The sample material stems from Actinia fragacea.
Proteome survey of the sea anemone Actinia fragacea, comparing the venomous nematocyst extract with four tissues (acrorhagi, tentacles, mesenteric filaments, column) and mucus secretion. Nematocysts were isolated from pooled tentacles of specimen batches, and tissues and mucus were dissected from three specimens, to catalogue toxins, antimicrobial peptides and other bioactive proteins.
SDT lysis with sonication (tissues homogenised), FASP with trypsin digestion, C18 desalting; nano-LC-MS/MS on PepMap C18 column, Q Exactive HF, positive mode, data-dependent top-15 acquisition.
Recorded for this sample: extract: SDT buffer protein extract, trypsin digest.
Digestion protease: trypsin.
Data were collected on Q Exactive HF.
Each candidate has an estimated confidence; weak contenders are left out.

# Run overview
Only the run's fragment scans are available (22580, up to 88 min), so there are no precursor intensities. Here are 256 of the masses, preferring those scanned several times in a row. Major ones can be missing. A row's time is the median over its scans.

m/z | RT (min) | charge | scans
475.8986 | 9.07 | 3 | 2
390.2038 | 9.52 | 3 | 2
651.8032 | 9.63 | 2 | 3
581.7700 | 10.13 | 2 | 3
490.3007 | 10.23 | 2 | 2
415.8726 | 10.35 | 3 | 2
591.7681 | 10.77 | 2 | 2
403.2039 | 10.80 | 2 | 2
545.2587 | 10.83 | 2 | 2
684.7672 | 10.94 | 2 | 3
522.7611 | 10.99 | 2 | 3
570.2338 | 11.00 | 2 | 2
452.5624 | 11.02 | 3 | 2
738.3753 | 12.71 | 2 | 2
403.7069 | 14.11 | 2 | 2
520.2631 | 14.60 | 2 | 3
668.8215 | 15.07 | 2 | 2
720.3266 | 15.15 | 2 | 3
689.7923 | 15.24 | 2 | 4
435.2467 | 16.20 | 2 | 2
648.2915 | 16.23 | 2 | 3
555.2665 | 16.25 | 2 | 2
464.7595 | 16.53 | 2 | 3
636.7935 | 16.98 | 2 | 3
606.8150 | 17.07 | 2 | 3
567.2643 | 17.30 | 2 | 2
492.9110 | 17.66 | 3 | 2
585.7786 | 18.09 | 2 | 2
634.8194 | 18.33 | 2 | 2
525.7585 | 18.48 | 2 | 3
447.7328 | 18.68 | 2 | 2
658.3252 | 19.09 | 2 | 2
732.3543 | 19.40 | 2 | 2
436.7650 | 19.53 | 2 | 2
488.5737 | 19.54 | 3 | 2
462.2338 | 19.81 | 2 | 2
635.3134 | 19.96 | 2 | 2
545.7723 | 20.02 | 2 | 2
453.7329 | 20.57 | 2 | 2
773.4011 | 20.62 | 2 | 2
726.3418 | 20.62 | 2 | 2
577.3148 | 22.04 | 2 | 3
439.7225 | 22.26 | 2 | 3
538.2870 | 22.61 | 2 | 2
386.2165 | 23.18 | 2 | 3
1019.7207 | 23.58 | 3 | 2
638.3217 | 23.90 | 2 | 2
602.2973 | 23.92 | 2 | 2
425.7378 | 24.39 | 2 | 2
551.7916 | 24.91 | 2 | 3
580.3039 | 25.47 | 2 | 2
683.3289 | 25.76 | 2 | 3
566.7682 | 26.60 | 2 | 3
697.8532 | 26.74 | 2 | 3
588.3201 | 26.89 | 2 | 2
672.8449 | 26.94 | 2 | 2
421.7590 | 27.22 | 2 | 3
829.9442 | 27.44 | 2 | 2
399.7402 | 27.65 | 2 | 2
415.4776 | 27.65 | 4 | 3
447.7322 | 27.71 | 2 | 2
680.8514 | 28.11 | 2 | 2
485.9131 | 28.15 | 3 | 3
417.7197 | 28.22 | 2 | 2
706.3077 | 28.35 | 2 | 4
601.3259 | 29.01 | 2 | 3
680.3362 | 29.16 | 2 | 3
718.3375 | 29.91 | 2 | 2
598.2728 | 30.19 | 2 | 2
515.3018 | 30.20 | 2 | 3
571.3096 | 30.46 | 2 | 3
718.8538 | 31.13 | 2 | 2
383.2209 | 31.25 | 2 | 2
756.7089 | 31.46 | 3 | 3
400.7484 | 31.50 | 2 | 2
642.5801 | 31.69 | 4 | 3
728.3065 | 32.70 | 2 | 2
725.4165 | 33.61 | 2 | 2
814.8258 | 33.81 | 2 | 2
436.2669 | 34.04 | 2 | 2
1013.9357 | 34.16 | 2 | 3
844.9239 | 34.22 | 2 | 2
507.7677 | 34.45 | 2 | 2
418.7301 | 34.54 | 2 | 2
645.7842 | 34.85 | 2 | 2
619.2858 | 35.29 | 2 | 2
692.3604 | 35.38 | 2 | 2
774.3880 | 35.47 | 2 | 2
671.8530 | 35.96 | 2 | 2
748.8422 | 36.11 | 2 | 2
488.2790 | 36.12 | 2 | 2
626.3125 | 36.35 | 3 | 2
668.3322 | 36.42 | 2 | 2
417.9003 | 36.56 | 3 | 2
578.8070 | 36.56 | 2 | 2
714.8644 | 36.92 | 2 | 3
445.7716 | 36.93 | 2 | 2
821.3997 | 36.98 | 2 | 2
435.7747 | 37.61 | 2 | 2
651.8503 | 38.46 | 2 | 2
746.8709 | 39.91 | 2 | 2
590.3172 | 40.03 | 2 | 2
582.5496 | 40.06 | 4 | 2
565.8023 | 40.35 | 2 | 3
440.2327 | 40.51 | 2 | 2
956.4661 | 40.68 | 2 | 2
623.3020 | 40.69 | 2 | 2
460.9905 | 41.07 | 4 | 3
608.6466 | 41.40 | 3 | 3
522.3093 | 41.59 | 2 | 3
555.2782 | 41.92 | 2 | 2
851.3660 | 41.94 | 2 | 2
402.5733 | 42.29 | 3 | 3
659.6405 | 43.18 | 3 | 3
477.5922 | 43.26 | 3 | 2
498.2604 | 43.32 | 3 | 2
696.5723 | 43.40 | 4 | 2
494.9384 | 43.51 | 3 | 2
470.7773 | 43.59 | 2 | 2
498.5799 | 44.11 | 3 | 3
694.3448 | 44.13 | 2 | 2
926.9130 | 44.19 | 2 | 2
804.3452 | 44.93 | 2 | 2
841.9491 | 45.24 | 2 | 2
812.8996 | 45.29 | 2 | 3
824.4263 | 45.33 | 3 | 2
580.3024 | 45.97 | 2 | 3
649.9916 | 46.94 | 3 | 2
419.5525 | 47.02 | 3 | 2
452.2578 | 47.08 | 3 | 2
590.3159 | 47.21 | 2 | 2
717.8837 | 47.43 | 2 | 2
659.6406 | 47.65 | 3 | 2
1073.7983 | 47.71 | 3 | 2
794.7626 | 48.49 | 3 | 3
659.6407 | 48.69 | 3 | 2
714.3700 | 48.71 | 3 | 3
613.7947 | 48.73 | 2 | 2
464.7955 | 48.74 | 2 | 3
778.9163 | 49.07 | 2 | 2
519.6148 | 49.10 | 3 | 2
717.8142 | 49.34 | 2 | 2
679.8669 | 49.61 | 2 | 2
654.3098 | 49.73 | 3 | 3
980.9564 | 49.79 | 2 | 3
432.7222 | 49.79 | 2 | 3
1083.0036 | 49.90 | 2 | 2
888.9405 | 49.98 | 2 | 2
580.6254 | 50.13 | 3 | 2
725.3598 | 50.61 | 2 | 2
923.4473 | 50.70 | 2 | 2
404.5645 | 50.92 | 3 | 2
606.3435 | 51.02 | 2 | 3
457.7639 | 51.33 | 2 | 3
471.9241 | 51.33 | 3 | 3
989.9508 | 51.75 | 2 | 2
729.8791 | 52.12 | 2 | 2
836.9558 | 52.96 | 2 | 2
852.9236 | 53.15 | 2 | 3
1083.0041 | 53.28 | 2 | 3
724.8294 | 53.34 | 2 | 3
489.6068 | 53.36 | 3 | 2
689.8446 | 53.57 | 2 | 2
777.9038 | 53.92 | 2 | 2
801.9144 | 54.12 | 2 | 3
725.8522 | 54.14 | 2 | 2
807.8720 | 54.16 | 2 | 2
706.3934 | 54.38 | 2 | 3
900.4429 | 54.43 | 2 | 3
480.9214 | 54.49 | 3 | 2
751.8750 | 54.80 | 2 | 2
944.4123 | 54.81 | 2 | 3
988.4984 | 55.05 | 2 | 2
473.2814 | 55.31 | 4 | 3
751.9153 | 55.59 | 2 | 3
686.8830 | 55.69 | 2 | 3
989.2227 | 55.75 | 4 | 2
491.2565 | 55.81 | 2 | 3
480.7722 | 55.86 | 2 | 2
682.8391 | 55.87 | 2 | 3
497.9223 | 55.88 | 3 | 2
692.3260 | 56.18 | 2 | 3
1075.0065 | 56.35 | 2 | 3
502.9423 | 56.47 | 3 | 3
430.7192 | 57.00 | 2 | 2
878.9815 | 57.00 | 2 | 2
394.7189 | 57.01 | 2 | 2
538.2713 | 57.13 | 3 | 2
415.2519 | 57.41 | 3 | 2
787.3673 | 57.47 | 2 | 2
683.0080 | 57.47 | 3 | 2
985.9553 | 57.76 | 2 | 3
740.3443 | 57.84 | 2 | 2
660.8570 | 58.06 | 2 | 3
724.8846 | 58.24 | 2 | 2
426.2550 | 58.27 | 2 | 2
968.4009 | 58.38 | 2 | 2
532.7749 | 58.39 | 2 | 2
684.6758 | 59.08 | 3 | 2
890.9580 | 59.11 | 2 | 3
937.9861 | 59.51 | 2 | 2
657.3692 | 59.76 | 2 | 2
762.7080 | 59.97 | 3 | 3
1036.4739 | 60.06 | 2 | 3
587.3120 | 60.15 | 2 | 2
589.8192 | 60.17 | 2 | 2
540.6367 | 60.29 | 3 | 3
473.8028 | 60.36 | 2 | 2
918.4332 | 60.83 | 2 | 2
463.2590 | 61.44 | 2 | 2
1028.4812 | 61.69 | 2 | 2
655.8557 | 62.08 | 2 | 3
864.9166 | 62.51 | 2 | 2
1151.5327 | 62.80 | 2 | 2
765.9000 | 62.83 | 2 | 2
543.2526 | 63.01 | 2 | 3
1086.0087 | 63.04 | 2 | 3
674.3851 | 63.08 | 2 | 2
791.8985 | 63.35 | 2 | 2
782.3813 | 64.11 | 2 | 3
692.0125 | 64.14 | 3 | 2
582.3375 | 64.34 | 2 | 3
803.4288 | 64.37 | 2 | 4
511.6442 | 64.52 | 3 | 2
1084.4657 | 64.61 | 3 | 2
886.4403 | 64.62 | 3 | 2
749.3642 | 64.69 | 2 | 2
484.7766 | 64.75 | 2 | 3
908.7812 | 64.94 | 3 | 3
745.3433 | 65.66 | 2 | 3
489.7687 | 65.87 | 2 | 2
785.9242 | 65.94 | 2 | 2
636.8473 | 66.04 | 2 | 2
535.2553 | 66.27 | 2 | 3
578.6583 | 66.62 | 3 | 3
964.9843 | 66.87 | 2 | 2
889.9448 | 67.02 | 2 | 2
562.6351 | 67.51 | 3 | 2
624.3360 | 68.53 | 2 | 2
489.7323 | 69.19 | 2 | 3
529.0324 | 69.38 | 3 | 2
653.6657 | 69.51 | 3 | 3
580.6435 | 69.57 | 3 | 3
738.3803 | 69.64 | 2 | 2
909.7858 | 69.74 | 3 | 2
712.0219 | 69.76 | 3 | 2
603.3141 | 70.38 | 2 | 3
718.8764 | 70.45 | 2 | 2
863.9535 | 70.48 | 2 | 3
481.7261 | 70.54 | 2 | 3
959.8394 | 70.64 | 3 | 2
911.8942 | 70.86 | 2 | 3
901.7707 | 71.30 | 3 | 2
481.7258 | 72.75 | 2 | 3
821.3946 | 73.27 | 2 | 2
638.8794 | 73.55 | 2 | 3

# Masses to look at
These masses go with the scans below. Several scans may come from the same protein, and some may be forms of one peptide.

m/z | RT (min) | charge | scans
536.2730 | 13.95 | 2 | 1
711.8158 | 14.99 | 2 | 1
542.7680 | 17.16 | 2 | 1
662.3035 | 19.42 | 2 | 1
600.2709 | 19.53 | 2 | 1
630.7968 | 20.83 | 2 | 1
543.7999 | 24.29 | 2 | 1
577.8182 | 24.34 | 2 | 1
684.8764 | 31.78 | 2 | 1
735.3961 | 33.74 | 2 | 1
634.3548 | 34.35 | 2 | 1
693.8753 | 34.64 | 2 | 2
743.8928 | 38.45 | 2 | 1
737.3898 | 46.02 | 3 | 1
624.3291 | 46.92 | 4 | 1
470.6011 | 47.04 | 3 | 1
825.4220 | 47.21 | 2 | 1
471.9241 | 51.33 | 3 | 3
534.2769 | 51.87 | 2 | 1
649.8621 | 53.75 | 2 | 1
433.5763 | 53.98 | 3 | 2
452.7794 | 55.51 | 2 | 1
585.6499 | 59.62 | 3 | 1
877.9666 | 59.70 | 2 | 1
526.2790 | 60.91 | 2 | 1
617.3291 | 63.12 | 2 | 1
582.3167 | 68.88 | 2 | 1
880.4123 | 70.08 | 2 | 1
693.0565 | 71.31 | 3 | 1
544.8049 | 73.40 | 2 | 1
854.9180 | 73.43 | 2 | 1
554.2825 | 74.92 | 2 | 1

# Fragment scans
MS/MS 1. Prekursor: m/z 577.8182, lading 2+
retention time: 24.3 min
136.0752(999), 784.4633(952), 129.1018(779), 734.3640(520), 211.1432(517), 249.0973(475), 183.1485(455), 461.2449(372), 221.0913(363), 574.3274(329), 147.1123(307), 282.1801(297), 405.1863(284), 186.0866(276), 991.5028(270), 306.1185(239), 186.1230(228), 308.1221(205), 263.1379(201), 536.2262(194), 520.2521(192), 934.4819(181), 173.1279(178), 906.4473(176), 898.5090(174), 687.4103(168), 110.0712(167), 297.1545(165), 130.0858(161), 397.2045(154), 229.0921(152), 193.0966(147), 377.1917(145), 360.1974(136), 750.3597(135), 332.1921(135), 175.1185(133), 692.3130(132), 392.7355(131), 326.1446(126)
Labelled peaks:
- y1, 175.1185
- int(NNP), 326.1446
- y3, 360.1974
- y7^2, 392.7355
- y4, 461.2449
- y5, 574.3274
- y6, 687.4103
- y7, 784.4633
- y8, 898.5090
Proposed sequence: AANNPLLTGQR - confident, 99%

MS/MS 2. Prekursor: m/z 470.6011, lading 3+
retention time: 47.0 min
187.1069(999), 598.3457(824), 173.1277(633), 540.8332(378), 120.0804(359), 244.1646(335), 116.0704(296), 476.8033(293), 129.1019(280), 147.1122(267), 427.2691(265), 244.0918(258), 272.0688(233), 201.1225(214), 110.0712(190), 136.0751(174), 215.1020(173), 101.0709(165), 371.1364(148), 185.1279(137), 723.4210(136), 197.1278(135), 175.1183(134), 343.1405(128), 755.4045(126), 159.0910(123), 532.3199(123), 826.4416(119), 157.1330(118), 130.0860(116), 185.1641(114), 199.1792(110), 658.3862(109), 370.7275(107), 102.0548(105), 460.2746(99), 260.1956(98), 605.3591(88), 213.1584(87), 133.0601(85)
Labelled peaks:
- immonium Q, 101.0709
- y1, 175.1183
- a2, 187.1069
- b2, 215.1020
- y7^2, 370.7275
- y8^2, 427.2691
- y9^2, 476.8033
- y10-NH3^2, 532.3199
- y10^2, 540.8332
- y11^2, 598.3457
- y7-NH3, 723.4210
Proposed sequence: DVDQVIAGLRPAR - confident, 98%

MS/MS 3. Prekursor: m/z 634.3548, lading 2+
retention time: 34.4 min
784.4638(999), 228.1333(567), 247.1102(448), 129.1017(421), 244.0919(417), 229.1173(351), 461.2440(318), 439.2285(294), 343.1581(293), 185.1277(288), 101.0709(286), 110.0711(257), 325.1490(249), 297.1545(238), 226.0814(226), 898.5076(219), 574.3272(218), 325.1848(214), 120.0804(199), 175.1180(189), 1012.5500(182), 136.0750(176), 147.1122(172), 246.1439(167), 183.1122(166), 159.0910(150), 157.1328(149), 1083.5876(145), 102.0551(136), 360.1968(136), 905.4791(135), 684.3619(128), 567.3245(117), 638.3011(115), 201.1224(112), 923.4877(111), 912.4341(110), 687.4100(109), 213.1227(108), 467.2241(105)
Compared with scan 1, this peptide measures about 113.07 Da heavier. Shared peaks include that scan's y1, y3, y4, y5, y6, y7 and y8.
Labelled peaks:
- immonium Q, 101.0709
- a2, 157.1328
- y1, 175.1180
- b2, 185.1277
- int(NPL), 325.1848
- y3, 360.1968
- int(NNPL), 439.2285
- y4, 461.2440
- b5-NH3, 467.2241
- y5, 574.3272
- y6, 687.4100
- y7, 784.4638
- y8, 898.5076
- y9, 1012.5500
- y10, 1083.5876
Proposed sequence: LAANNPLLTGQR - probable, 90%

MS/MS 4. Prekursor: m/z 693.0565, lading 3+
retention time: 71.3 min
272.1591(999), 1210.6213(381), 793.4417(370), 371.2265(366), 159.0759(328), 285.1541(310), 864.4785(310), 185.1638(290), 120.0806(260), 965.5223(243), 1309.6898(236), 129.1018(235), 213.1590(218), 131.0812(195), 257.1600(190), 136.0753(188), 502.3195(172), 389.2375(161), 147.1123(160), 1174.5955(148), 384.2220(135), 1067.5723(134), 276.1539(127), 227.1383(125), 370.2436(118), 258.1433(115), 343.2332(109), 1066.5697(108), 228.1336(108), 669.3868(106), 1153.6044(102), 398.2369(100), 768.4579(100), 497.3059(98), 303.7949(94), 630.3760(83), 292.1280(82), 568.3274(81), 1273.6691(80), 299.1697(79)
Labelled peaks:
- y1-H2O, 129.1018
- a2, 131.0812
- immonium Y, 136.0753
- y1, 147.1123
- b2, 159.0759
- int(LV-CO), 185.1638
- int(LV), 213.1590
- int(AGV), 228.1336
- y2-H2O, 258.1433
- b3, 272.1591
- y2, 276.1539
- int(GAGV), 285.1541
- int(IGAG), 299.1697
- a4, 343.2332
- b4, 371.2265
- y3, 389.2375
- y4, 502.3195
- b8, 669.3868
- b9, 768.4579
Proposed sequence: SALVIGAGVIGATTAYELLEK picked at isotope +1 - confident, 99%

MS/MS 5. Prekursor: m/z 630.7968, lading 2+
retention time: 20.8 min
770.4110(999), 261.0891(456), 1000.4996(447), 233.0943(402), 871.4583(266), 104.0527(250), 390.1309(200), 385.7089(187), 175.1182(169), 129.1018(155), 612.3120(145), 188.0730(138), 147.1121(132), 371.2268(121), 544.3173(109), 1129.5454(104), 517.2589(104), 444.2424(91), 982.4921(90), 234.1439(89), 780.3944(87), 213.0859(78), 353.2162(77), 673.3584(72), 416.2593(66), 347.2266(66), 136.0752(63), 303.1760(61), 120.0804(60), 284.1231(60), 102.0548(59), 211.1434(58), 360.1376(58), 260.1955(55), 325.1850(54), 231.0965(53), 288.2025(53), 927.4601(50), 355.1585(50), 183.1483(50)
Labelled peaks:
- immonium E, 102.0548
- immonium M, 104.0527
- y1, 175.1182
- int(ET-H2O), 213.0859
- int(ET), 231.0965
- a2, 233.0943
- b2, 261.0891
- y2, 303.1760
- int(PEQ), 355.1585
- int(EET), 360.1376
- y6^2, 385.7089
- b3, 390.1309
- y3, 416.2593
- y4, 544.3173
- y5, 673.3584
- y6, 770.4110
- y7, 871.4583
- y8-H2O, 982.4921
- y8, 1000.4996
- y9, 1129.5454
Proposed sequence: MEETPEQIQR - confident, 99%

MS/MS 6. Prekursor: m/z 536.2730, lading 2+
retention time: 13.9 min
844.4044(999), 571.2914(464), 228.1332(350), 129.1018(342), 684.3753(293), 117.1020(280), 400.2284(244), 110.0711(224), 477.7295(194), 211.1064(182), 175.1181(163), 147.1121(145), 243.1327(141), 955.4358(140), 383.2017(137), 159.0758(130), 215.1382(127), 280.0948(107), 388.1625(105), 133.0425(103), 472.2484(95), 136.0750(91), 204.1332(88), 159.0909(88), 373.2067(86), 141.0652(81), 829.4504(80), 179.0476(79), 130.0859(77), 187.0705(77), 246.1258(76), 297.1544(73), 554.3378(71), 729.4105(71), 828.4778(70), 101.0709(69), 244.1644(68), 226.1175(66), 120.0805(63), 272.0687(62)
Labelled peaks:
- immonium Q, 101.0709
- immonium C(cam), 133.0425
- y1, 175.1181
- b2-NH3, 211.1064
- int(PQ), 226.1175
- b2, 228.1332
- y3-NH3, 383.2017
- b3, 388.1625
- y3, 400.2284
- y5, 571.2914
- y6, 684.3753
- y7, 844.4044
- y8-NH3, 955.4358
Proposed sequence: VQC(cam)LGNPQR - confident, 99%

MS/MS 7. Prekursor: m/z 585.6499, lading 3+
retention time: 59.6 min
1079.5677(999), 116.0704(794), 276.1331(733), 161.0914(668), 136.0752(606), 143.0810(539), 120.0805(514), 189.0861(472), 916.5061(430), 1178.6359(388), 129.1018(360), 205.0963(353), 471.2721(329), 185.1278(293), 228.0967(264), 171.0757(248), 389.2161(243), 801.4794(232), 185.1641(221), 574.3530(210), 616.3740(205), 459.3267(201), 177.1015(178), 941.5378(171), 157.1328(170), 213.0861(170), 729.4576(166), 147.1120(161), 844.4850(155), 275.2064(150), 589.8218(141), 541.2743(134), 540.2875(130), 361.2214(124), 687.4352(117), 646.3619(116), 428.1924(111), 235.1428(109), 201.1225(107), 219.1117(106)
Labelled peaks:
- immonium F, 120.0805
- y1-H2O, 129.1018
- immonium Y, 136.0752
- y1, 147.1120
- int(AL-CO), 157.1328
- a2, 161.0914
- b2-H2O, 171.0757
- int(GF-CO), 177.1015
- int(AL), 185.1278
- b2, 189.0861
- int(GF), 205.0963
- int(FA), 219.1117
- b3-H2O, 228.0967
- y2, 275.2064
- int(GFA), 276.1331
- int(GFAL), 389.2161
- y4, 459.3267
- y9^2, 540.2875
- y5, 574.3530
- y10^2, 589.8218
- y11^2, 646.3619
- y6, 687.4352
- y7, 801.4794
- y8, 916.5061
- y9, 1079.5677
- y10, 1178.6359
Proposed sequence: STGFALVYDNLDALKK - confident, 99%

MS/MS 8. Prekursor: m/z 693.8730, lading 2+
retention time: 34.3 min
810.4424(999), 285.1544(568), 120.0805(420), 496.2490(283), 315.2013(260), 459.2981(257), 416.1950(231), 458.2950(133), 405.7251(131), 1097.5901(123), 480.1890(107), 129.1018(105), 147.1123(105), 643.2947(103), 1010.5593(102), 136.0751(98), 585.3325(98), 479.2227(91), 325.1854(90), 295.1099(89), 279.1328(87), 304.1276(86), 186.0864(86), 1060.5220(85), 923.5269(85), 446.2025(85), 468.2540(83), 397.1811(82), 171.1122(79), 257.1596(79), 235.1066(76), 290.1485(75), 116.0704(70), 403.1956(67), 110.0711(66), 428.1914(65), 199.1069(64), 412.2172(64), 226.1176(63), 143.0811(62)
Labelled peaks:
- immonium F, 120.0805
- y1-H2O, 129.1018
- b2, 143.0811
- y1, 147.1123
- int(QG), 186.0864
- int(PQ), 226.1176
- int(FS), 235.1066
- b3, 290.1485
- y3, 315.2013
- int(PQGN), 397.1811
- y8^2, 405.7251
- b5-H2O, 446.2025
- int(PQGNV), 496.2490
- y6, 585.3325
- y8, 810.4424
- y9, 923.5269
- y10, 1010.5593
- y11, 1097.5901
Proposed sequence: AAFSSLPQGNVPAK - confident, 99%

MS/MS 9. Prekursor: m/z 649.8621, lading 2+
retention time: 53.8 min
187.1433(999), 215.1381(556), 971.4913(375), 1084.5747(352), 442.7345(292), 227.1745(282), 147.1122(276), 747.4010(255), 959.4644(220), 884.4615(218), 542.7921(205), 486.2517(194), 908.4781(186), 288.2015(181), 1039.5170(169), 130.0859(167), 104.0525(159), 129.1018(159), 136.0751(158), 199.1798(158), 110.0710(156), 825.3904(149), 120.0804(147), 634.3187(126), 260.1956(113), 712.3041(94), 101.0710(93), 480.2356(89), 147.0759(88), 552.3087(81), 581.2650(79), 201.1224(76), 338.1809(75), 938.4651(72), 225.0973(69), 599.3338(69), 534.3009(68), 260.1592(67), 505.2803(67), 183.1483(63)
Labelled peaks:
- immonium M, 104.0525
- immonium H, 110.0710
- y1-H2O, 129.1018
- y1-NH3, 130.0859
- y1, 147.1122
- a2, 187.1433
- int(IL-CO), 199.1798
- int(LS), 201.1224
- b2, 215.1381
- int(SH), 225.0973
- int(IL), 227.1745
- y2, 260.1956
- int(LSH), 338.1809
- y7^2, 442.7345
- y8^2, 486.2517
- y4, 505.2803
- b5-H2O, 534.3009
- y9^2, 542.7921
- b5, 552.3087
- y10^2, 599.3338
- y5, 634.3187
- y6, 747.4010
- y7, 884.4615
- b8, 908.4781
- y8, 971.4913
- b9, 1039.5170
- y9, 1084.5747
Proposed sequence: TILSHIENMIK - confident, 99%

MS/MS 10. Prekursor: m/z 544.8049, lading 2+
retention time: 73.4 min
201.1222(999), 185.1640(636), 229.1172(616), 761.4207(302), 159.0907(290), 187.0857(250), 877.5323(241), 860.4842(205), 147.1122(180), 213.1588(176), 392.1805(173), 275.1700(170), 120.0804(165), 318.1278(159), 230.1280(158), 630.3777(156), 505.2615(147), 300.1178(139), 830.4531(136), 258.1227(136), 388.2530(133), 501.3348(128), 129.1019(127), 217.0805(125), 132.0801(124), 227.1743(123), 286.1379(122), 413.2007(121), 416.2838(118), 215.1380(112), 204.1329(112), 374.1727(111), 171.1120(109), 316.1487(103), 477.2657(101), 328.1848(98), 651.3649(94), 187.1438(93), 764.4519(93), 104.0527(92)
Labelled peaks:
- immonium M, 104.0527
- y1-H2O, 129.1019
- y1, 147.1122
- int(LV-CO), 185.1640
- a2, 201.1222
- y2, 204.1329
- int(LV), 213.1588
- int(IL), 227.1743
- b2, 229.1172
- y3, 275.1700
- b3, 328.1848
- int(MEI), 374.1727
- y4, 388.2530
- y5, 501.3348
- y6, 630.3777
- y7, 761.4207
- y8, 860.4842
Proposed sequence: DLVMEILAGK - confident, 99%

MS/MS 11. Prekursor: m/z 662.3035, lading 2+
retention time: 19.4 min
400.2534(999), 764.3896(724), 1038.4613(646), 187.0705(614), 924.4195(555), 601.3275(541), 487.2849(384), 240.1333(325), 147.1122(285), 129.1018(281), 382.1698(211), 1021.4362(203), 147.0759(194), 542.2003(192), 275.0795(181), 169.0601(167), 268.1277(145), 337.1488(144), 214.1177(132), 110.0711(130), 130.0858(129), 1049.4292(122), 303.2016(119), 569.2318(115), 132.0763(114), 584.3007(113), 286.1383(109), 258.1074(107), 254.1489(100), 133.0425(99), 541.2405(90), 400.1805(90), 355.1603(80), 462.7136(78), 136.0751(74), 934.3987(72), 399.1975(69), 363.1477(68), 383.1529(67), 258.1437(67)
Labelled peaks:
- y1-H2O, 129.1018
- y1-NH3, 130.0858
- immonium C(cam), 133.0425
- immonium Y, 136.0751
- y1, 147.1122
- b2-H2O, 169.0601
- b2, 187.0705
- int(VN), 214.1177
- int(PGV), 254.1489
- a3, 258.1437
- b3-H2O, 268.1277
- int(NC(cam)), 275.0795
- b3, 286.1383
- y3, 303.2016
- b4-H2O, 382.1698
- b4-NH3, 383.1529
- b4, 400.1805
- y4, 400.2534
- y8^2, 462.7136
- y5, 487.2849
- b5-H2O, 542.2003
- y6-NH3, 584.3007
- y6, 601.3275
- y7, 764.3896
- y8, 924.4195
- y9-NH3, 1021.4362
- y9, 1038.4613
Proposed sequence: EGVNC(cam)YNSPGVK - confident, 99%

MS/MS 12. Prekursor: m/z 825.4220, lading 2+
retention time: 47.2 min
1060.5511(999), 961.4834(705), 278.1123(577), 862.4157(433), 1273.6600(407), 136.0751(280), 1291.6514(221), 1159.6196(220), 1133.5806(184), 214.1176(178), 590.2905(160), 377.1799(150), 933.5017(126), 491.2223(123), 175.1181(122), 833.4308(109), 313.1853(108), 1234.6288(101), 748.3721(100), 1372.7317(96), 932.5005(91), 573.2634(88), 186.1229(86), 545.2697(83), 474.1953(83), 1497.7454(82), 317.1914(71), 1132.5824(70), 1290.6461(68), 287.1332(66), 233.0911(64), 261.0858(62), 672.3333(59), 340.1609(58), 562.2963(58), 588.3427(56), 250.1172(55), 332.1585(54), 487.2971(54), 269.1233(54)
Labelled peaks:
- immonium Y, 136.0751
- y1, 175.1181
- int(NV-CO), 186.1229
- int(NV), 214.1176
- a2, 250.1172
- b2-NH3, 261.0858
- b2, 278.1123
- int(VNV), 313.1853
- y3, 317.1914
- b3, 377.1799
- b4-NH3, 474.1953
- y5, 487.2971
- b4, 491.2223
- a5, 562.2963
- b5-NH3, 573.2634
- y6, 588.3427
- b5, 590.2905
- b6-NH3, 672.3333
- y7, 748.3721
- y8, 862.4157
- y9, 961.4834
- y10, 1060.5511
- y11, 1159.6196
- y12, 1273.6600
- y13, 1372.7317
Proposed sequence: YNVNVVVNC(cam)TGLAAR - confident, 99%

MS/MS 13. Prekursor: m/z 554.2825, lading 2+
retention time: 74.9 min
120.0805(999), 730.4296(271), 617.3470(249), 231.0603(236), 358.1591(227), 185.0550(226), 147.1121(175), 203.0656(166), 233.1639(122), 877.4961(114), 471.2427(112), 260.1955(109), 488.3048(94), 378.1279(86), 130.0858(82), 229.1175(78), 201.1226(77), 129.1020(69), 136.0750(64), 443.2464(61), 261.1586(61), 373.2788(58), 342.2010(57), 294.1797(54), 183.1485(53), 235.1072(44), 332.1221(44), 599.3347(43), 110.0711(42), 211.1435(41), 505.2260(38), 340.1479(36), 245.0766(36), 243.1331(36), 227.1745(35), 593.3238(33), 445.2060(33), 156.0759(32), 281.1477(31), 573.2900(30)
Labelled peaks:
- immonium F, 120.0805
- y1-H2O, 129.1020
- y1-NH3, 130.0858
- y1, 147.1121
- int(DL-CO), 201.1226
- a2, 203.0656
- int(LI), 227.1745
- int(DL), 229.1175
- b2, 231.0603
- int(FL-CO), 233.1639
- int(LE), 243.1331
- int(ED), 245.0766
- y2, 260.1955
- int(FL), 261.1586
- int(LED-H2O), 340.1479
- int(DLI), 342.2010
- int(LED), 358.1591
- y3, 373.2788
- b3, 378.1279
- int(LEDL), 471.2427
- y4, 488.3048
- int(DFLE), 505.2260
- y5-H2O, 599.3347
- y5, 617.3470
- y6, 730.4296
- y7, 877.4961
Proposed sequence: DDFLEDLIK - confident, 99%

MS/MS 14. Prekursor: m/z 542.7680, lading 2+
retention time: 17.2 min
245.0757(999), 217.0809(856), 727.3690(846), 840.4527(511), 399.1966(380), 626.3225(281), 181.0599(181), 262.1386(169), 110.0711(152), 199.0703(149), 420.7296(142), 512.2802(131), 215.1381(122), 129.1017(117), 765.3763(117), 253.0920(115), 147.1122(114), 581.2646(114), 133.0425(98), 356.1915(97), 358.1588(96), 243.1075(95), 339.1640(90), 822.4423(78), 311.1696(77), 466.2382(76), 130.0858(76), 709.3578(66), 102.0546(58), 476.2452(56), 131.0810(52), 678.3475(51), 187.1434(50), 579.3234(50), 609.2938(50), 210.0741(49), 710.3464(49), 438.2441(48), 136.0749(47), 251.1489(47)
Labelled peaks: no ion series assigned
Proposed sequence: unknown

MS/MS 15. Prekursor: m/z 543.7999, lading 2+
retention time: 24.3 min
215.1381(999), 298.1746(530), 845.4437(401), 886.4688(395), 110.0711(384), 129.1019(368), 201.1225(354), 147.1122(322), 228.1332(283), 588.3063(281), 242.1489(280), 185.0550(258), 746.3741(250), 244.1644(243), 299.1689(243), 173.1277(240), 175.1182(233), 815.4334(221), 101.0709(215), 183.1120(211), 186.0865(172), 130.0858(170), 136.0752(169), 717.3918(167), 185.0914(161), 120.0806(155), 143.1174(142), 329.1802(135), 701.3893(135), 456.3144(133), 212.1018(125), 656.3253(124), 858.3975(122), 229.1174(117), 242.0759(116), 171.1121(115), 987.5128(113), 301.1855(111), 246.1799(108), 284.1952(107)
Labelled peaks:
- immonium Q, 101.0709
- a2, 173.1277
- y1, 175.1182
- b2-H2O, 183.1120
- b2, 201.1225
- a3, 244.1644
- int(ANL), 299.1689
- y5, 588.3063
- y6, 701.3893
- y7, 815.4334
- y8, 886.4688
- y9, 987.5128
Proposed sequence: VTANLEQVGR - confident, 99%

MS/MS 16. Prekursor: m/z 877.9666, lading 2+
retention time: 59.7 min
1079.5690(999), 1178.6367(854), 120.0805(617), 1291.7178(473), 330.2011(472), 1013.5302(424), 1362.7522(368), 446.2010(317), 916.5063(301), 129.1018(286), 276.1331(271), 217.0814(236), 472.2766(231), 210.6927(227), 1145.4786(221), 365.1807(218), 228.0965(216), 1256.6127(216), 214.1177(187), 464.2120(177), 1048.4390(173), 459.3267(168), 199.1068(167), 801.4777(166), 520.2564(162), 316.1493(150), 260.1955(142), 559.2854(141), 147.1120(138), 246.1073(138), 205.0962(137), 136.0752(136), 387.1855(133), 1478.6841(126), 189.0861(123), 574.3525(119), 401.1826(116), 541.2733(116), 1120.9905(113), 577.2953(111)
The same neutral mass as scan 7, at another charge and at about the same time. Shared peaks include scan 7's b2, y1, y4, y5, y7, y8, y9 and y10.
Labelled peaks:
- immonium F, 120.0805
- y1-H2O, 129.1018
- immonium Y, 136.0752
- y1, 147.1120
- b2, 189.0861
- int(GF), 205.0962
- b3-H2O, 228.0965
- b3, 246.1073
- int(GFA), 276.1331
- b5-H2O, 446.2010
- y4, 459.3267
- b5, 464.2120
- b6-H2O, 559.2854
- y5, 574.3525
- b6, 577.2953
- y7, 801.4777
- y8, 916.5063
- y9, 1079.5690
- y10, 1178.6367
- y11, 1291.7178
- y12, 1362.7522
Proposed sequence: STGFALVYDNLDALKK - confident, 98%

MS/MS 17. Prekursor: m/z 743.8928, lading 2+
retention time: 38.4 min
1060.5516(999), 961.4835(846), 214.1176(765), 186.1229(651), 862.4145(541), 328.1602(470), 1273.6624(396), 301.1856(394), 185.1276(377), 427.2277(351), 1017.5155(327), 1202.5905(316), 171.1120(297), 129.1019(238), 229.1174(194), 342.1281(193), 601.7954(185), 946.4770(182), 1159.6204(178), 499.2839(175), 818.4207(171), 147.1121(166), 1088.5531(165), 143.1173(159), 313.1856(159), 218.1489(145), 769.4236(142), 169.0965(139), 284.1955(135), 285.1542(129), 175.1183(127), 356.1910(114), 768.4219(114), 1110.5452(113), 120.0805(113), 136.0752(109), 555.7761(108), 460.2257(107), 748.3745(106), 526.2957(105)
Relative to scan 12, this peptide measures about 163.06 Da lighter. Shared peaks include scan 12's y1, y7, y8, y9, y10, y11 and y12. Moved by the same mass: scan 12's b3 to 214.1176 (b2 here), b4 to 328.1602 (b3 here), b5 to 427.2277 (b4 here).
Labelled peaks:
- int(GL-CO), 143.1173
- int(GL), 171.1120
- y1, 175.1183
- int(LA), 185.1276
- a2, 186.1229
- b2, 214.1176
- int(VNV), 313.1856
- b3, 328.1602
- b4, 427.2277
- b5, 526.2957
- y7, 748.3745
- y8, 862.4145
- y9, 961.4835
- y10, 1060.5516
- y11, 1159.6204
- y12, 1273.6624
Proposed sequence: NVNVVVNC(cam)TGLAAR - confident, 99%

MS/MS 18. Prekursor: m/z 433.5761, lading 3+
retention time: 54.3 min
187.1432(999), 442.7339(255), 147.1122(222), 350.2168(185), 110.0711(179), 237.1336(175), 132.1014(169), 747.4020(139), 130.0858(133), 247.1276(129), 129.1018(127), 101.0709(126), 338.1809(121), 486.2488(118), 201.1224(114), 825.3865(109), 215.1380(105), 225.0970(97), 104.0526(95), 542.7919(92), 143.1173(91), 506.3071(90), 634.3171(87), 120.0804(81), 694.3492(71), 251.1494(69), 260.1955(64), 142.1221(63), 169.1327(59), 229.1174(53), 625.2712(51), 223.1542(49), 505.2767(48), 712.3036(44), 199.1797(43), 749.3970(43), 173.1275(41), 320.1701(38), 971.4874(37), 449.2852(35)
Same neutral mass as scan 9, in a different charge state. The peaks in common include that scan's y2, y4, y5, y6, y7^2, y8, y8^2 and y9^2.
Labelled peaks:
- immonium M, 104.0526
- immonium H, 110.0711
- y1-H2O, 129.1018
- y1-NH3, 130.0858
- y1, 147.1122
- int(LS-CO), 173.1275
- a2, 187.1432
- int(LS), 201.1224
- b2, 215.1380
- int(HI-CO), 223.1542
- int(SH), 225.0970
- int(HI), 251.1494
- y2, 260.1955
- int(LSH-H2O), 320.1701
- int(LSH), 338.1809
- y7^2, 442.7339
- y8^2, 486.2488
- y4, 505.2767
- y9^2, 542.7919
- y5, 634.3171
- y6, 747.4020
- y8, 971.4874
Proposed sequence: TILSHIENMIK - confident, 99%

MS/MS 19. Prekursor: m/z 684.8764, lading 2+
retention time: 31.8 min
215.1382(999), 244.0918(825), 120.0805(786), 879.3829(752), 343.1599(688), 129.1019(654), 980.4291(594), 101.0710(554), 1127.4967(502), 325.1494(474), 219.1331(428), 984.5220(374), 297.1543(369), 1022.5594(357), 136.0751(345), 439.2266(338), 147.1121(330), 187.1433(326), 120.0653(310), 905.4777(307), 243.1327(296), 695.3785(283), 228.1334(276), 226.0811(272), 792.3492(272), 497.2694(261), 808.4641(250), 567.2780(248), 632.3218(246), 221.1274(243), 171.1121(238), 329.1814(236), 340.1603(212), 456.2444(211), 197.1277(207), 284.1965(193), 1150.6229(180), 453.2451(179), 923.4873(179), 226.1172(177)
Labelled peaks:
- immonium Q, 101.0710
- y1, 120.0653
- y2, 219.1331
- b2-H2O, 226.0811
- b2, 244.0918
- b3-H2O, 325.1494
- y3-H2O, 329.1814
- int(PQN), 340.1603
- b3, 343.1599
- int(PQNV), 439.2266
- b8-H2O^2, 453.2451
- b4, 456.2444
- b8-H2O, 905.4777
- b8, 923.4873
- b9, 1022.5594
- b10, 1150.6229
Proposed sequence: ENVLKPQNVQVT - confident, 99%

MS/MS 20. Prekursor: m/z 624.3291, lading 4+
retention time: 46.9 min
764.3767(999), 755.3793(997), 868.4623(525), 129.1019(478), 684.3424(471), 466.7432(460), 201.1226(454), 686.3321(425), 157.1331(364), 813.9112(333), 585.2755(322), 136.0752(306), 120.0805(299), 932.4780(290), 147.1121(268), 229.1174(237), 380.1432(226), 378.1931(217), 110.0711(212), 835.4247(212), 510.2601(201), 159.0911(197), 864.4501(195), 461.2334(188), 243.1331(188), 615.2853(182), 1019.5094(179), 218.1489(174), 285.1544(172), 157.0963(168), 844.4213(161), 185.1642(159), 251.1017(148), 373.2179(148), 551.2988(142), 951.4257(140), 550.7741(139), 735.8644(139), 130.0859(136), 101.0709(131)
Labelled peaks:
- immonium Q, 101.0709
- immonium H, 110.0711
- immonium F, 120.0805
- y1-H2O, 129.1019
- y1-NH3, 130.0859
- y1, 147.1121
- int(VG), 157.0963
- y2-NH3, 201.1226
- y2, 218.1489
- b8^2, 378.1931
- y4, 461.2334
- y9^2, 550.7741
- b6, 585.2755
- b7, 684.3424
- y12^2, 686.3321
- y13^2, 735.8644
- b8, 755.3793
- y14^2, 764.3767
- y15^2, 813.9112
- y7, 835.4247
- b9, 868.4623
Proposed sequence: HFVGSGVALVGVGVDHQQFVDQAK - confident, 99%

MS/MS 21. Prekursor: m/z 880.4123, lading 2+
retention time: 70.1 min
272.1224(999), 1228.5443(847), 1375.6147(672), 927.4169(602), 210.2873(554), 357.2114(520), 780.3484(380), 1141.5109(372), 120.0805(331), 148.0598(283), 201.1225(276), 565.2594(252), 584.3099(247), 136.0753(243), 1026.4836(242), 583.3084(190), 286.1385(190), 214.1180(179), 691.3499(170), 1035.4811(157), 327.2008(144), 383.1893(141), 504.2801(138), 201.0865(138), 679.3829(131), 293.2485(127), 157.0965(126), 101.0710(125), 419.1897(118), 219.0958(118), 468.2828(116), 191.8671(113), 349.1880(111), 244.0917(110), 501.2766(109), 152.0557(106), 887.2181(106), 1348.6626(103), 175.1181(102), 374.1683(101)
Labelled peaks:
- immonium Q, 101.0710
- immonium F, 120.0805
- b2, 157.0965
- y2-NH3, 201.1225
- b3, 272.1224
- int(GDI), 286.1385
- y3, 349.1880
- y5, 565.2594
- y7, 780.3484
- y8, 927.4169
- y9, 1026.4836
- y10, 1141.5109
- y11, 1228.5443
- y12, 1375.6147
Proposed sequence: VGDIFSDVFSQSEMAK - confident, 99%

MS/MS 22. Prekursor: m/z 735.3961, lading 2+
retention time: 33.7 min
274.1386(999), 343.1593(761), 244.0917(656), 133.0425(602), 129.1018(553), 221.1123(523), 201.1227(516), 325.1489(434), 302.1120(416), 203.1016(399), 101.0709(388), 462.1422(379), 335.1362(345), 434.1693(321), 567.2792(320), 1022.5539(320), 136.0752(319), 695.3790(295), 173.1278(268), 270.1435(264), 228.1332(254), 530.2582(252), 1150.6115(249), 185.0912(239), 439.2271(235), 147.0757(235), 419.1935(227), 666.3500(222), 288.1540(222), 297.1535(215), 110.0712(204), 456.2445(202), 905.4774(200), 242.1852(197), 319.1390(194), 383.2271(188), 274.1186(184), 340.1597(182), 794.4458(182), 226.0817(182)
Against scan 19, the neutral mass is about 101.04 Da heavier. Recurring here: scan 19's b2, b3, b4, b9 and b10.
Labelled peaks:
- immonium Q, 101.0709
- y2-H2O, 203.1016
- y2, 221.1123
- b2-H2O, 226.0817
- b2, 244.0917
- b3-H2O, 325.1489
- int(PQN), 340.1597
- b3, 343.1593
- int(PQNV), 439.2271
- b4, 456.2445
- int(PQNVQV), 666.3500
- b8-H2O, 905.4774
- b9, 1022.5539
- b10, 1150.6115
Proposed sequence: ENVLKPQNVQVTT - probable, 90%

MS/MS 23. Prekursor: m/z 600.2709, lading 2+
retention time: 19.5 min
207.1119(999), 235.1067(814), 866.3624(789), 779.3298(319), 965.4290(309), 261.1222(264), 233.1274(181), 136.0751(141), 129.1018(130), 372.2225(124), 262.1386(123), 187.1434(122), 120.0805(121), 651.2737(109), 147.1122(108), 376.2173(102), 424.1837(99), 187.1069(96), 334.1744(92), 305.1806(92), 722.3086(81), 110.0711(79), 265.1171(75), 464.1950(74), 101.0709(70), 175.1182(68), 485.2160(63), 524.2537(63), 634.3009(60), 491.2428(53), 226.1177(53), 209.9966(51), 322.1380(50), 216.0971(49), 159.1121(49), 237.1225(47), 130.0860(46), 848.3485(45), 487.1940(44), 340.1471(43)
Labelled peaks:
- immonium F, 120.0805
- y1-H2O, 129.1018
- y1-NH3, 130.0860
- y1, 147.1122
- int(VS-CO), 159.1121
- int(VS), 187.1069
- a2, 207.1119
- int(SGA), 216.0971
- b2, 235.1067
- y3, 305.1806
- b3, 334.1744
- y4, 376.2173
- y5, 491.2428
- y6, 651.2737
- y7, 722.3086
- y8, 779.3298
- y9-H2O, 848.3485
- y9, 866.3624
- y10, 965.4290
Proposed sequence: SFVSGAC(cam)DASAK - confident, 99%

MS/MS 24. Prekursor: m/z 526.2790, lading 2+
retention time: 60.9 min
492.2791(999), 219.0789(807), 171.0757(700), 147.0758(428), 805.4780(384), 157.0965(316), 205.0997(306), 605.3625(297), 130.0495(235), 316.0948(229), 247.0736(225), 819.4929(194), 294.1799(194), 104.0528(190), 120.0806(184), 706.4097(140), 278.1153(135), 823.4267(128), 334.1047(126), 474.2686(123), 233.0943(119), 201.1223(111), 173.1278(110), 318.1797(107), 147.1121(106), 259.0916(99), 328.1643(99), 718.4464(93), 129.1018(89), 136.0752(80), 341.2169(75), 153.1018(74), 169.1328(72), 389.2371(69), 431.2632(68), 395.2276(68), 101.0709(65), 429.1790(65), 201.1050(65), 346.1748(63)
Labelled peaks:
- immonium M, 104.0528
- immonium F, 120.0806
- y1-H2O, 129.1018
- y1, 147.1121
- int(SI-CO), 173.1278
- int(SI), 201.1223
- a2, 219.0789
- b2, 247.0736
- y2, 294.1799
- b3-H2O, 316.0948
- int(PTF-H2O), 328.1643
- b3, 334.1047
- int(PTF), 346.1748
- y3, 395.2276
- b4-H2O, 429.1790
- y4-H2O, 474.2686
- y4, 492.2791
- y5, 605.3625
- y6, 718.4464
- y7, 805.4780
Proposed sequence: DMSIIPTFK - confident, 99%

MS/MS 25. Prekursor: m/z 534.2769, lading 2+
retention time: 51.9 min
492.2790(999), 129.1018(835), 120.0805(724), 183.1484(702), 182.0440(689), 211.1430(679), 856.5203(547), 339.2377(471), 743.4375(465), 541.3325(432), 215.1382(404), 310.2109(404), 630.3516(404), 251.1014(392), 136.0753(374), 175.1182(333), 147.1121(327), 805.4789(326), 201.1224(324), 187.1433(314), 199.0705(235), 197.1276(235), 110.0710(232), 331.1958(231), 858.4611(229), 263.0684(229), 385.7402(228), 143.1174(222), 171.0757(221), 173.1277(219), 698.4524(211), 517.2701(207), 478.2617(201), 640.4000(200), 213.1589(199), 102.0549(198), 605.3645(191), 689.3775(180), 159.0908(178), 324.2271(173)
Against scan 24, this peptide measures about 16.00 Da heavier. Shared peaks include scan 24's y1, y4, y5 and y7. Moved by the same mass: scan 24's b2 to 263.0684.
Labelled peaks:
- immonium F, 120.0805
- y1-H2O, 129.1018
- y1, 147.1121
- b2-CH4SO, 199.0705
- b2, 263.0684
- y4, 492.2790
- y5, 605.3645
- y7, 805.4789
Proposed sequence: DM(ox)SIIPTFK - confident, 99%

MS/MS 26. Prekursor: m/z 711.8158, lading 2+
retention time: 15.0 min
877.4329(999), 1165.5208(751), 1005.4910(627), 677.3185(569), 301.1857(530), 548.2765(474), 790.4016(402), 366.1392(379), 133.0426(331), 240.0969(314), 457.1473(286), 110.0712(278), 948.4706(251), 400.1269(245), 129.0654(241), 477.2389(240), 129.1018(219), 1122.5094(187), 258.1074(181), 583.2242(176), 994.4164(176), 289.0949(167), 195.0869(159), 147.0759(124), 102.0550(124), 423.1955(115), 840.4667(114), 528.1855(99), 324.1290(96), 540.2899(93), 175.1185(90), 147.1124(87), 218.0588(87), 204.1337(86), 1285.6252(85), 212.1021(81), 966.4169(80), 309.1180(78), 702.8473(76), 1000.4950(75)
Labelled peaks:
- a1, 102.0550
- int(GA), 129.0654
- immonium C(cam), 133.0426
- y1, 175.1185
- int(C(cam)G), 218.0588
- b2-H2O, 240.0969
- b2, 258.1074
- int(QC(cam)), 289.0949
- b3-H2O, 400.1269
- b4-H2O, 457.1473
- y4, 477.2389
- b5-H2O, 528.1855
- y5, 548.2765
- y6, 677.3185
- y7, 790.4016
- y8, 877.4329
- y9, 948.4706
- y10, 1005.4910
- y11, 1165.5208
Proposed sequence: EQC(cam)GASLEASNTR - confident, 99%

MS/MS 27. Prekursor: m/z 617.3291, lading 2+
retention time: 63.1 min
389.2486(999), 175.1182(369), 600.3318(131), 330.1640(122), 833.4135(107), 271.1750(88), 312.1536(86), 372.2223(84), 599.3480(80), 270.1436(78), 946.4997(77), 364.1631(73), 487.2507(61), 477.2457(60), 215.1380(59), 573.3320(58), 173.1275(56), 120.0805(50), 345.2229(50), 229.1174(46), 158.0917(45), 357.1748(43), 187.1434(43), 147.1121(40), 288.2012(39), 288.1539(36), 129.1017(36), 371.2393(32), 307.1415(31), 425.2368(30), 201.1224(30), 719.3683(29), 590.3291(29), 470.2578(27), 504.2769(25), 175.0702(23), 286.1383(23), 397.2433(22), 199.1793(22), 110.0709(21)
Labelled peaks:
- y1-H2O, 129.1017
- y1, 147.1121
- b2, 175.0702
- b3-H2O, 270.1436
- b3, 288.1539
- y2, 307.1415
- y3, 364.1631
- y4, 477.2457
- y5, 590.3291
- y6, 719.3683
- y7, 833.4135
- y8, 946.4997
Proposed sequence: SSIINEILGC(cam)K - confident, 99%

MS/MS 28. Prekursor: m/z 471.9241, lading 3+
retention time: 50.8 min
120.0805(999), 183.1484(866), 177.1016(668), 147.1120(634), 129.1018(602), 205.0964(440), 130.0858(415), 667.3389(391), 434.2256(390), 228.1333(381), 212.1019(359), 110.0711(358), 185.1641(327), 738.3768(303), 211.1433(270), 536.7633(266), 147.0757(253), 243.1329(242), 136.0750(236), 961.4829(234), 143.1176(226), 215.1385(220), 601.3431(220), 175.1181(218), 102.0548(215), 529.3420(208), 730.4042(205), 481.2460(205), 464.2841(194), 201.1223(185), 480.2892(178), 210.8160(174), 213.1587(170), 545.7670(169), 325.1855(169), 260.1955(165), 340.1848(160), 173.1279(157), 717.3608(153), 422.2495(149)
Labelled peaks:
- immonium E, 102.0548
- immonium H, 110.0711
- immonium F, 120.0805
- y1-H2O, 129.1018
- y1-NH3, 130.0858
- y1, 147.1120
- int(GF-CO), 177.1016
- a2, 183.1484
- int(GF), 205.0964
- b2, 211.1433
- int(LE-CO), 215.1385
- int(LE), 243.1329
- y2, 260.1955
- int(PLE), 340.1848
- y11^3, 434.2256
- y4, 464.2841
- y8^2, 481.2460
- y9-H2O^2, 536.7633
- y9^2, 545.7670
- y5, 601.3431
- y8, 961.4829
Proposed sequence: LPLESC(cam)IHGFLK - confident, 99%

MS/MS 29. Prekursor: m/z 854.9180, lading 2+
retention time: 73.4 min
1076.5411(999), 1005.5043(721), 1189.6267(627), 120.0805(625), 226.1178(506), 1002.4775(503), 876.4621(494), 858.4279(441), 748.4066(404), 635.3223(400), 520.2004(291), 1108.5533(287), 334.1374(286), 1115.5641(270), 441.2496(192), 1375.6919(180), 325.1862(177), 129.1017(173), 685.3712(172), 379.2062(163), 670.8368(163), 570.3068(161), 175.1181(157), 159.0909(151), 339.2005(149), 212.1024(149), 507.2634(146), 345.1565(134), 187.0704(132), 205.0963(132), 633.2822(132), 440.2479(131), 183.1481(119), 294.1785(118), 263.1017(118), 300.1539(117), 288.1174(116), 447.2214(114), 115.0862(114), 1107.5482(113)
Labelled peaks:
- immonium F, 120.0805
- y1, 175.1181
- b2, 187.0704
- int(FG), 205.0963
- int(DF), 263.1017
- int(GEL), 300.1539
- b3, 334.1374
- y3, 379.2062
- int(FGEL), 447.2214
- y4, 507.2634
- b5, 520.2004
- b6, 633.2822
- y5, 635.3223
- y6, 748.4066
- y7, 876.4621
- y8, 1005.5043
- y9, 1076.5411
- y10, 1189.6267
- y12, 1375.6919
Proposed sequence: ADFGELAEQIQQGFR - confident, 99%

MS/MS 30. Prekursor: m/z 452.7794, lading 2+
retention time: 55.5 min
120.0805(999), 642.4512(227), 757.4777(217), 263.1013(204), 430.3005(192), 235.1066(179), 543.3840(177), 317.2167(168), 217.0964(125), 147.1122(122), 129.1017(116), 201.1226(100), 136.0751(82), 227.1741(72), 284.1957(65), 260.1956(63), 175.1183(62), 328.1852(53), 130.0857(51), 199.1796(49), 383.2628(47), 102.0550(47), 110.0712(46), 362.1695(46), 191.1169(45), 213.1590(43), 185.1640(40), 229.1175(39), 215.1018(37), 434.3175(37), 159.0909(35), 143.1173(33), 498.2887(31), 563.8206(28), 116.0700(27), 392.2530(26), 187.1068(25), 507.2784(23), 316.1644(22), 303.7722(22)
Labelled peaks:
- immonium F, 120.0805
- y1-H2O, 129.1017
- y1-NH3, 130.0857
- y1, 147.1122
- int(VI-CO), 185.1640
- int(DV-CO), 187.1068
- int(II-CO), 199.1796
- int(VI), 213.1590
- int(DV), 215.1018
- int(II), 227.1741
- a2, 235.1066
- y2, 260.1956
- b2, 263.1013
- int(IIG), 284.1957
- y3, 317.2167
- int(DVI), 328.1852
- b3, 362.1695
- int(VIIG), 383.2628
- y4, 430.3005
- y5, 543.3840
- y6, 642.4512
- y7, 757.4777
Proposed sequence: FDVIIGLK - confident, 99%

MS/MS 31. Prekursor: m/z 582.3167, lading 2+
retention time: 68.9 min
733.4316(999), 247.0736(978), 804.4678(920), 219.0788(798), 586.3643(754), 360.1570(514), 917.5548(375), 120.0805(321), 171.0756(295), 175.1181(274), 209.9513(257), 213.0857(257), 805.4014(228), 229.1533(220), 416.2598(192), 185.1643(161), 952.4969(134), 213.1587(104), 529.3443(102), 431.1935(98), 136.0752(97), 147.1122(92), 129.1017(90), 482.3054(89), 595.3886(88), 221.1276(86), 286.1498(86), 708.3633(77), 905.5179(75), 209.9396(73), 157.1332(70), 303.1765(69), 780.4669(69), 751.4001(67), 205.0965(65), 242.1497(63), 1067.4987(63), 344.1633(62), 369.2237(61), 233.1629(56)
Labelled peaks:
- immonium F, 120.0805
- y1, 175.1181
- int(FG), 205.0965
- a2, 219.0788
- int(LQ), 242.1497
- b2, 247.0736
- y2-NH3, 286.1498
- y2, 303.1765
- b3, 360.1570
- y3, 416.2598
- b4, 431.1935
- y4, 529.3443
- y5, 586.3643
- y6, 733.4316
- y7, 804.4678
- y8, 917.5548
Proposed sequence: DMLAFGILQR - confident, 99%

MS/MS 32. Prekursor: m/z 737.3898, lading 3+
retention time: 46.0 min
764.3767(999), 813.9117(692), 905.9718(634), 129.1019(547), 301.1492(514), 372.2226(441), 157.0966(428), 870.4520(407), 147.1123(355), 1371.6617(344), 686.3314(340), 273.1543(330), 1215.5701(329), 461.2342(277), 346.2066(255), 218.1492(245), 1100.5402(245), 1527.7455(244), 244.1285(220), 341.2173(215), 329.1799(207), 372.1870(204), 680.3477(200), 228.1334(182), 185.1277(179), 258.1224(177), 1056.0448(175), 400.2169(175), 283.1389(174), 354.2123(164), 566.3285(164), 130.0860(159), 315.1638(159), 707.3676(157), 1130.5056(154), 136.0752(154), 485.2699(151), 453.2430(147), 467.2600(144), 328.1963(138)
Compared with scan 20, the neutral mass is about 284.14 Da lighter. Recurring here: that scan's y1, y2, y4, y12^2, y14^2 and y15^2.
Labelled peaks:
- a2, 129.1019
- y1-NH3, 130.0860
- y1, 147.1123
- b2, 157.0966
- int(AL), 185.1277
- y2, 218.1492
- int(GVA), 228.1334
- b3, 244.1285
- a4, 273.1543
- b4-H2O, 283.1389
- b4, 301.1492
- int(SGVA), 315.1638
- y3-H2O, 328.1963
- y3-NH3, 329.1799
- int(GVAL), 341.2173
- y3, 346.2066
- a5, 372.2226
- b5, 400.2169
- b6-H2O, 453.2430
- y4, 461.2342
- b7-H2O, 566.3285
- y12^2, 686.3314
- y6, 707.3676
- y14^2, 764.3767
- y15^2, 813.9117
- y16^2, 870.4520
- y17^2, 905.9718
- y21^2, 1056.0448
- y9, 1100.5402
- y10, 1215.5701
- y12, 1371.6617
- y14, 1527.7455
Proposed sequence: VGSGVALVGVGVDHQQFVDQAK - confident, 99%

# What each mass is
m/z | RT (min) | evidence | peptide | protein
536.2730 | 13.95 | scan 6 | VQC(cam)LGNPQR | H(+)-transporting two-sector ATPase (A0A6P8IB06)
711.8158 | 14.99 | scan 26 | EQC(cam)GASLEASNTR | Cytochrome b-c1 complex subunit 2, mitochondrial-like (A0A6P8I9F6)
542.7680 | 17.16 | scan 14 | not assigned | -
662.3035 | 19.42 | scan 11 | EGVNC(cam)YNSPGVK | Large ribosomal subunit protein uL6 (A0A6P8IC26)
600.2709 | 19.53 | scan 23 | SFVSGAC(cam)DASAK | Guanine nucleotide-binding protein subunit beta-1 (A0A6P8I946)
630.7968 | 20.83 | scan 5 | MEETPEQIQR | D-amino-acid oxidase-like (A0A6P8JBA3)
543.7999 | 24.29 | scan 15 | VTANLEQVGR | Guanine nucleotide-binding protein subunit beta-1 (A0A6P8I946)
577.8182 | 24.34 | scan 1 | AANNPLLTGQR | H(+)-transporting two-sector ATPase (A0A6P8IB06)
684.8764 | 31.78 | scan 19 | ENVLKPQNVQVT | Cytochrome b-c1 complex subunit 2, mitochondrial-like (A0A6P8I9F6)
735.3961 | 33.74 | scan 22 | ENVLKPQNVQVTT | Cytochrome b-c1 complex subunit 2, mitochondrial-like (A0A6P8I9F6)
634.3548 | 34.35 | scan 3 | LAANNPLLTGQR | H(+)-transporting two-sector ATPase (A0A6P8IB06)
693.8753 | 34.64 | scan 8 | AAFSSLPQGNVPAK | Cytochrome b-c1 complex subunit 2, mitochondrial-like (A0A6P8I9F6)
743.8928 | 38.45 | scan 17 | NVNVVVNC(cam)TGLAAR | D-amino-acid oxidase-like (A0A6P8JBA3)
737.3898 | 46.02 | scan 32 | VGSGVALVGVGVDHQQFVDQAK | Cytochrome b-c1 complex subunit 2, mitochondrial-like (A0A6P8I9F6)
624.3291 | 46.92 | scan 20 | HFVGSGVALVGVGVDHQQFVDQAK | Cytochrome b-c1 complex subunit 2, mitochondrial-like (A0A6P8I9F6)
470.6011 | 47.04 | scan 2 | DVDQVIAGLRPAR | D-amino-acid oxidase-like (A0A6P8JBA3)
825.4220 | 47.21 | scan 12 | YNVNVVVNC(cam)TGLAAR | D-amino-acid oxidase-like (A0A6P8JBA3)
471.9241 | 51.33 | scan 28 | LPLESC(cam)IHGFLK | SPARC-like (A0A6P8IBH4)
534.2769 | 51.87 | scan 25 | DM(ox)SIIPTFK | D-amino-acid oxidase-like (A0A6P8JBA3)
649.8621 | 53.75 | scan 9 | TILSHIENMIK | Large ribosomal subunit protein uL6 (A0A6P8IC26)
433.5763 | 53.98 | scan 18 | TILSHIENMIK | Large ribosomal subunit protein uL6 (A0A6P8IC26)
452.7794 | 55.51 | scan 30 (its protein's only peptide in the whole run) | FDVIIGLK | Uncharacterized protein LOC116302578 isoform X1 (A0A6P8ILS3) (rests on one peptide)
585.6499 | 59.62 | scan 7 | STGFALVYDNLDALKK | 40S ribosomal protein S24 (A0A6P8IMU6)
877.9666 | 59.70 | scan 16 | STGFALVYDNLDALKK | 40S ribosomal protein S24 (A0A6P8IMU6)
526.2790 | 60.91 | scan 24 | DMSIIPTFK | D-amino-acid oxidase-like (A0A6P8JBA3)
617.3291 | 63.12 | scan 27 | SSIINEILGC(cam)K | Dual serine/threonine and tyrosine protein kinase (A0A6P8J227)
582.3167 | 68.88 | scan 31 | DMLAFGILQR | Cytochrome b-c1 complex subunit 2, mitochondrial-like (A0A6P8I9F6)
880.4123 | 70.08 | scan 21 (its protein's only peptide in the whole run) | VGDIFSDVFSQSEMAK | Mitochondrial import inner membrane translocase subunit TIM44 (A0A6P8I7J6) (rests on one peptide)
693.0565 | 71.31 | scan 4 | SALVIGAGVIGATTAYELLEK picked at isotope +1 | D-amino-acid oxidase-like (A0A6P8JBA3)
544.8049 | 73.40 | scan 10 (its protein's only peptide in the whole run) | DLVMEILAGK | D-aspartate oxidase-like (A0A6P8HHS2) (rests on one peptide)
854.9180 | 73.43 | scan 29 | ADFGELAEQIQQGFR | H(+)-transporting two-sector ATPase (A0A6P8IB06)
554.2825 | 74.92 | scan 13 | DDFLEDLIK | Dual serine/threonine and tyrosine protein kinase (A0A6P8J227)

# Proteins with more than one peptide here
- Scans 1, 3, 6 and 29: 4 peptides of H(+)-transporting two-sector ATPase (LOC116298244, A0A6P8IB06, Actinia tenebrosa). These scans cover residues 225-236, 396-404 and 603-617 of its 621 residues.
- Scans 2, 4, 5, 12, 17, 24 and 25: 6 peptides of D-amino-acid oxidase-like (LOC116308633, A0A6P8JBA3, Actinia tenebrosa). These scans cover residues 5-25, 108-117, 120-128, 198-212 and 317-329 of its 379 residues.
- Scans 8, 19, 20, 22, 26, 31 and 32: 7 peptides of Cytochrome b-c1 complex subunit 2, mitochondrial-like (LOC116297235, A0A6P8I9F6, Actinia tenebrosa). These scans cover residues 44-56, 118-130, 226-263 and 297-306 of its 704 residues.
- Scans 9, 11 and 18: 2 peptides of Large ribosomal subunit protein uL6 (LOC116300284, A0A6P8IC26, Actinia tenebrosa). These scans cover residues 70-80 and 128-139 of its 189 residues.
- Scans 13 and 27: 2 peptides of Dual serine/threonine and tyrosine protein kinase (LOC116307807, A0A6P8J227, Actinia tenebrosa). These scans cover residues 123-133 and 525-533 of its 960 residues.
- Scans 15 and 23: 2 peptides of Guanine nucleotide-binding protein subunit beta-1 (LOC116297525, A0A6P8I946, Actinia tenebrosa). These scans cover residues 33-42 and 198-209 of its 340 residues.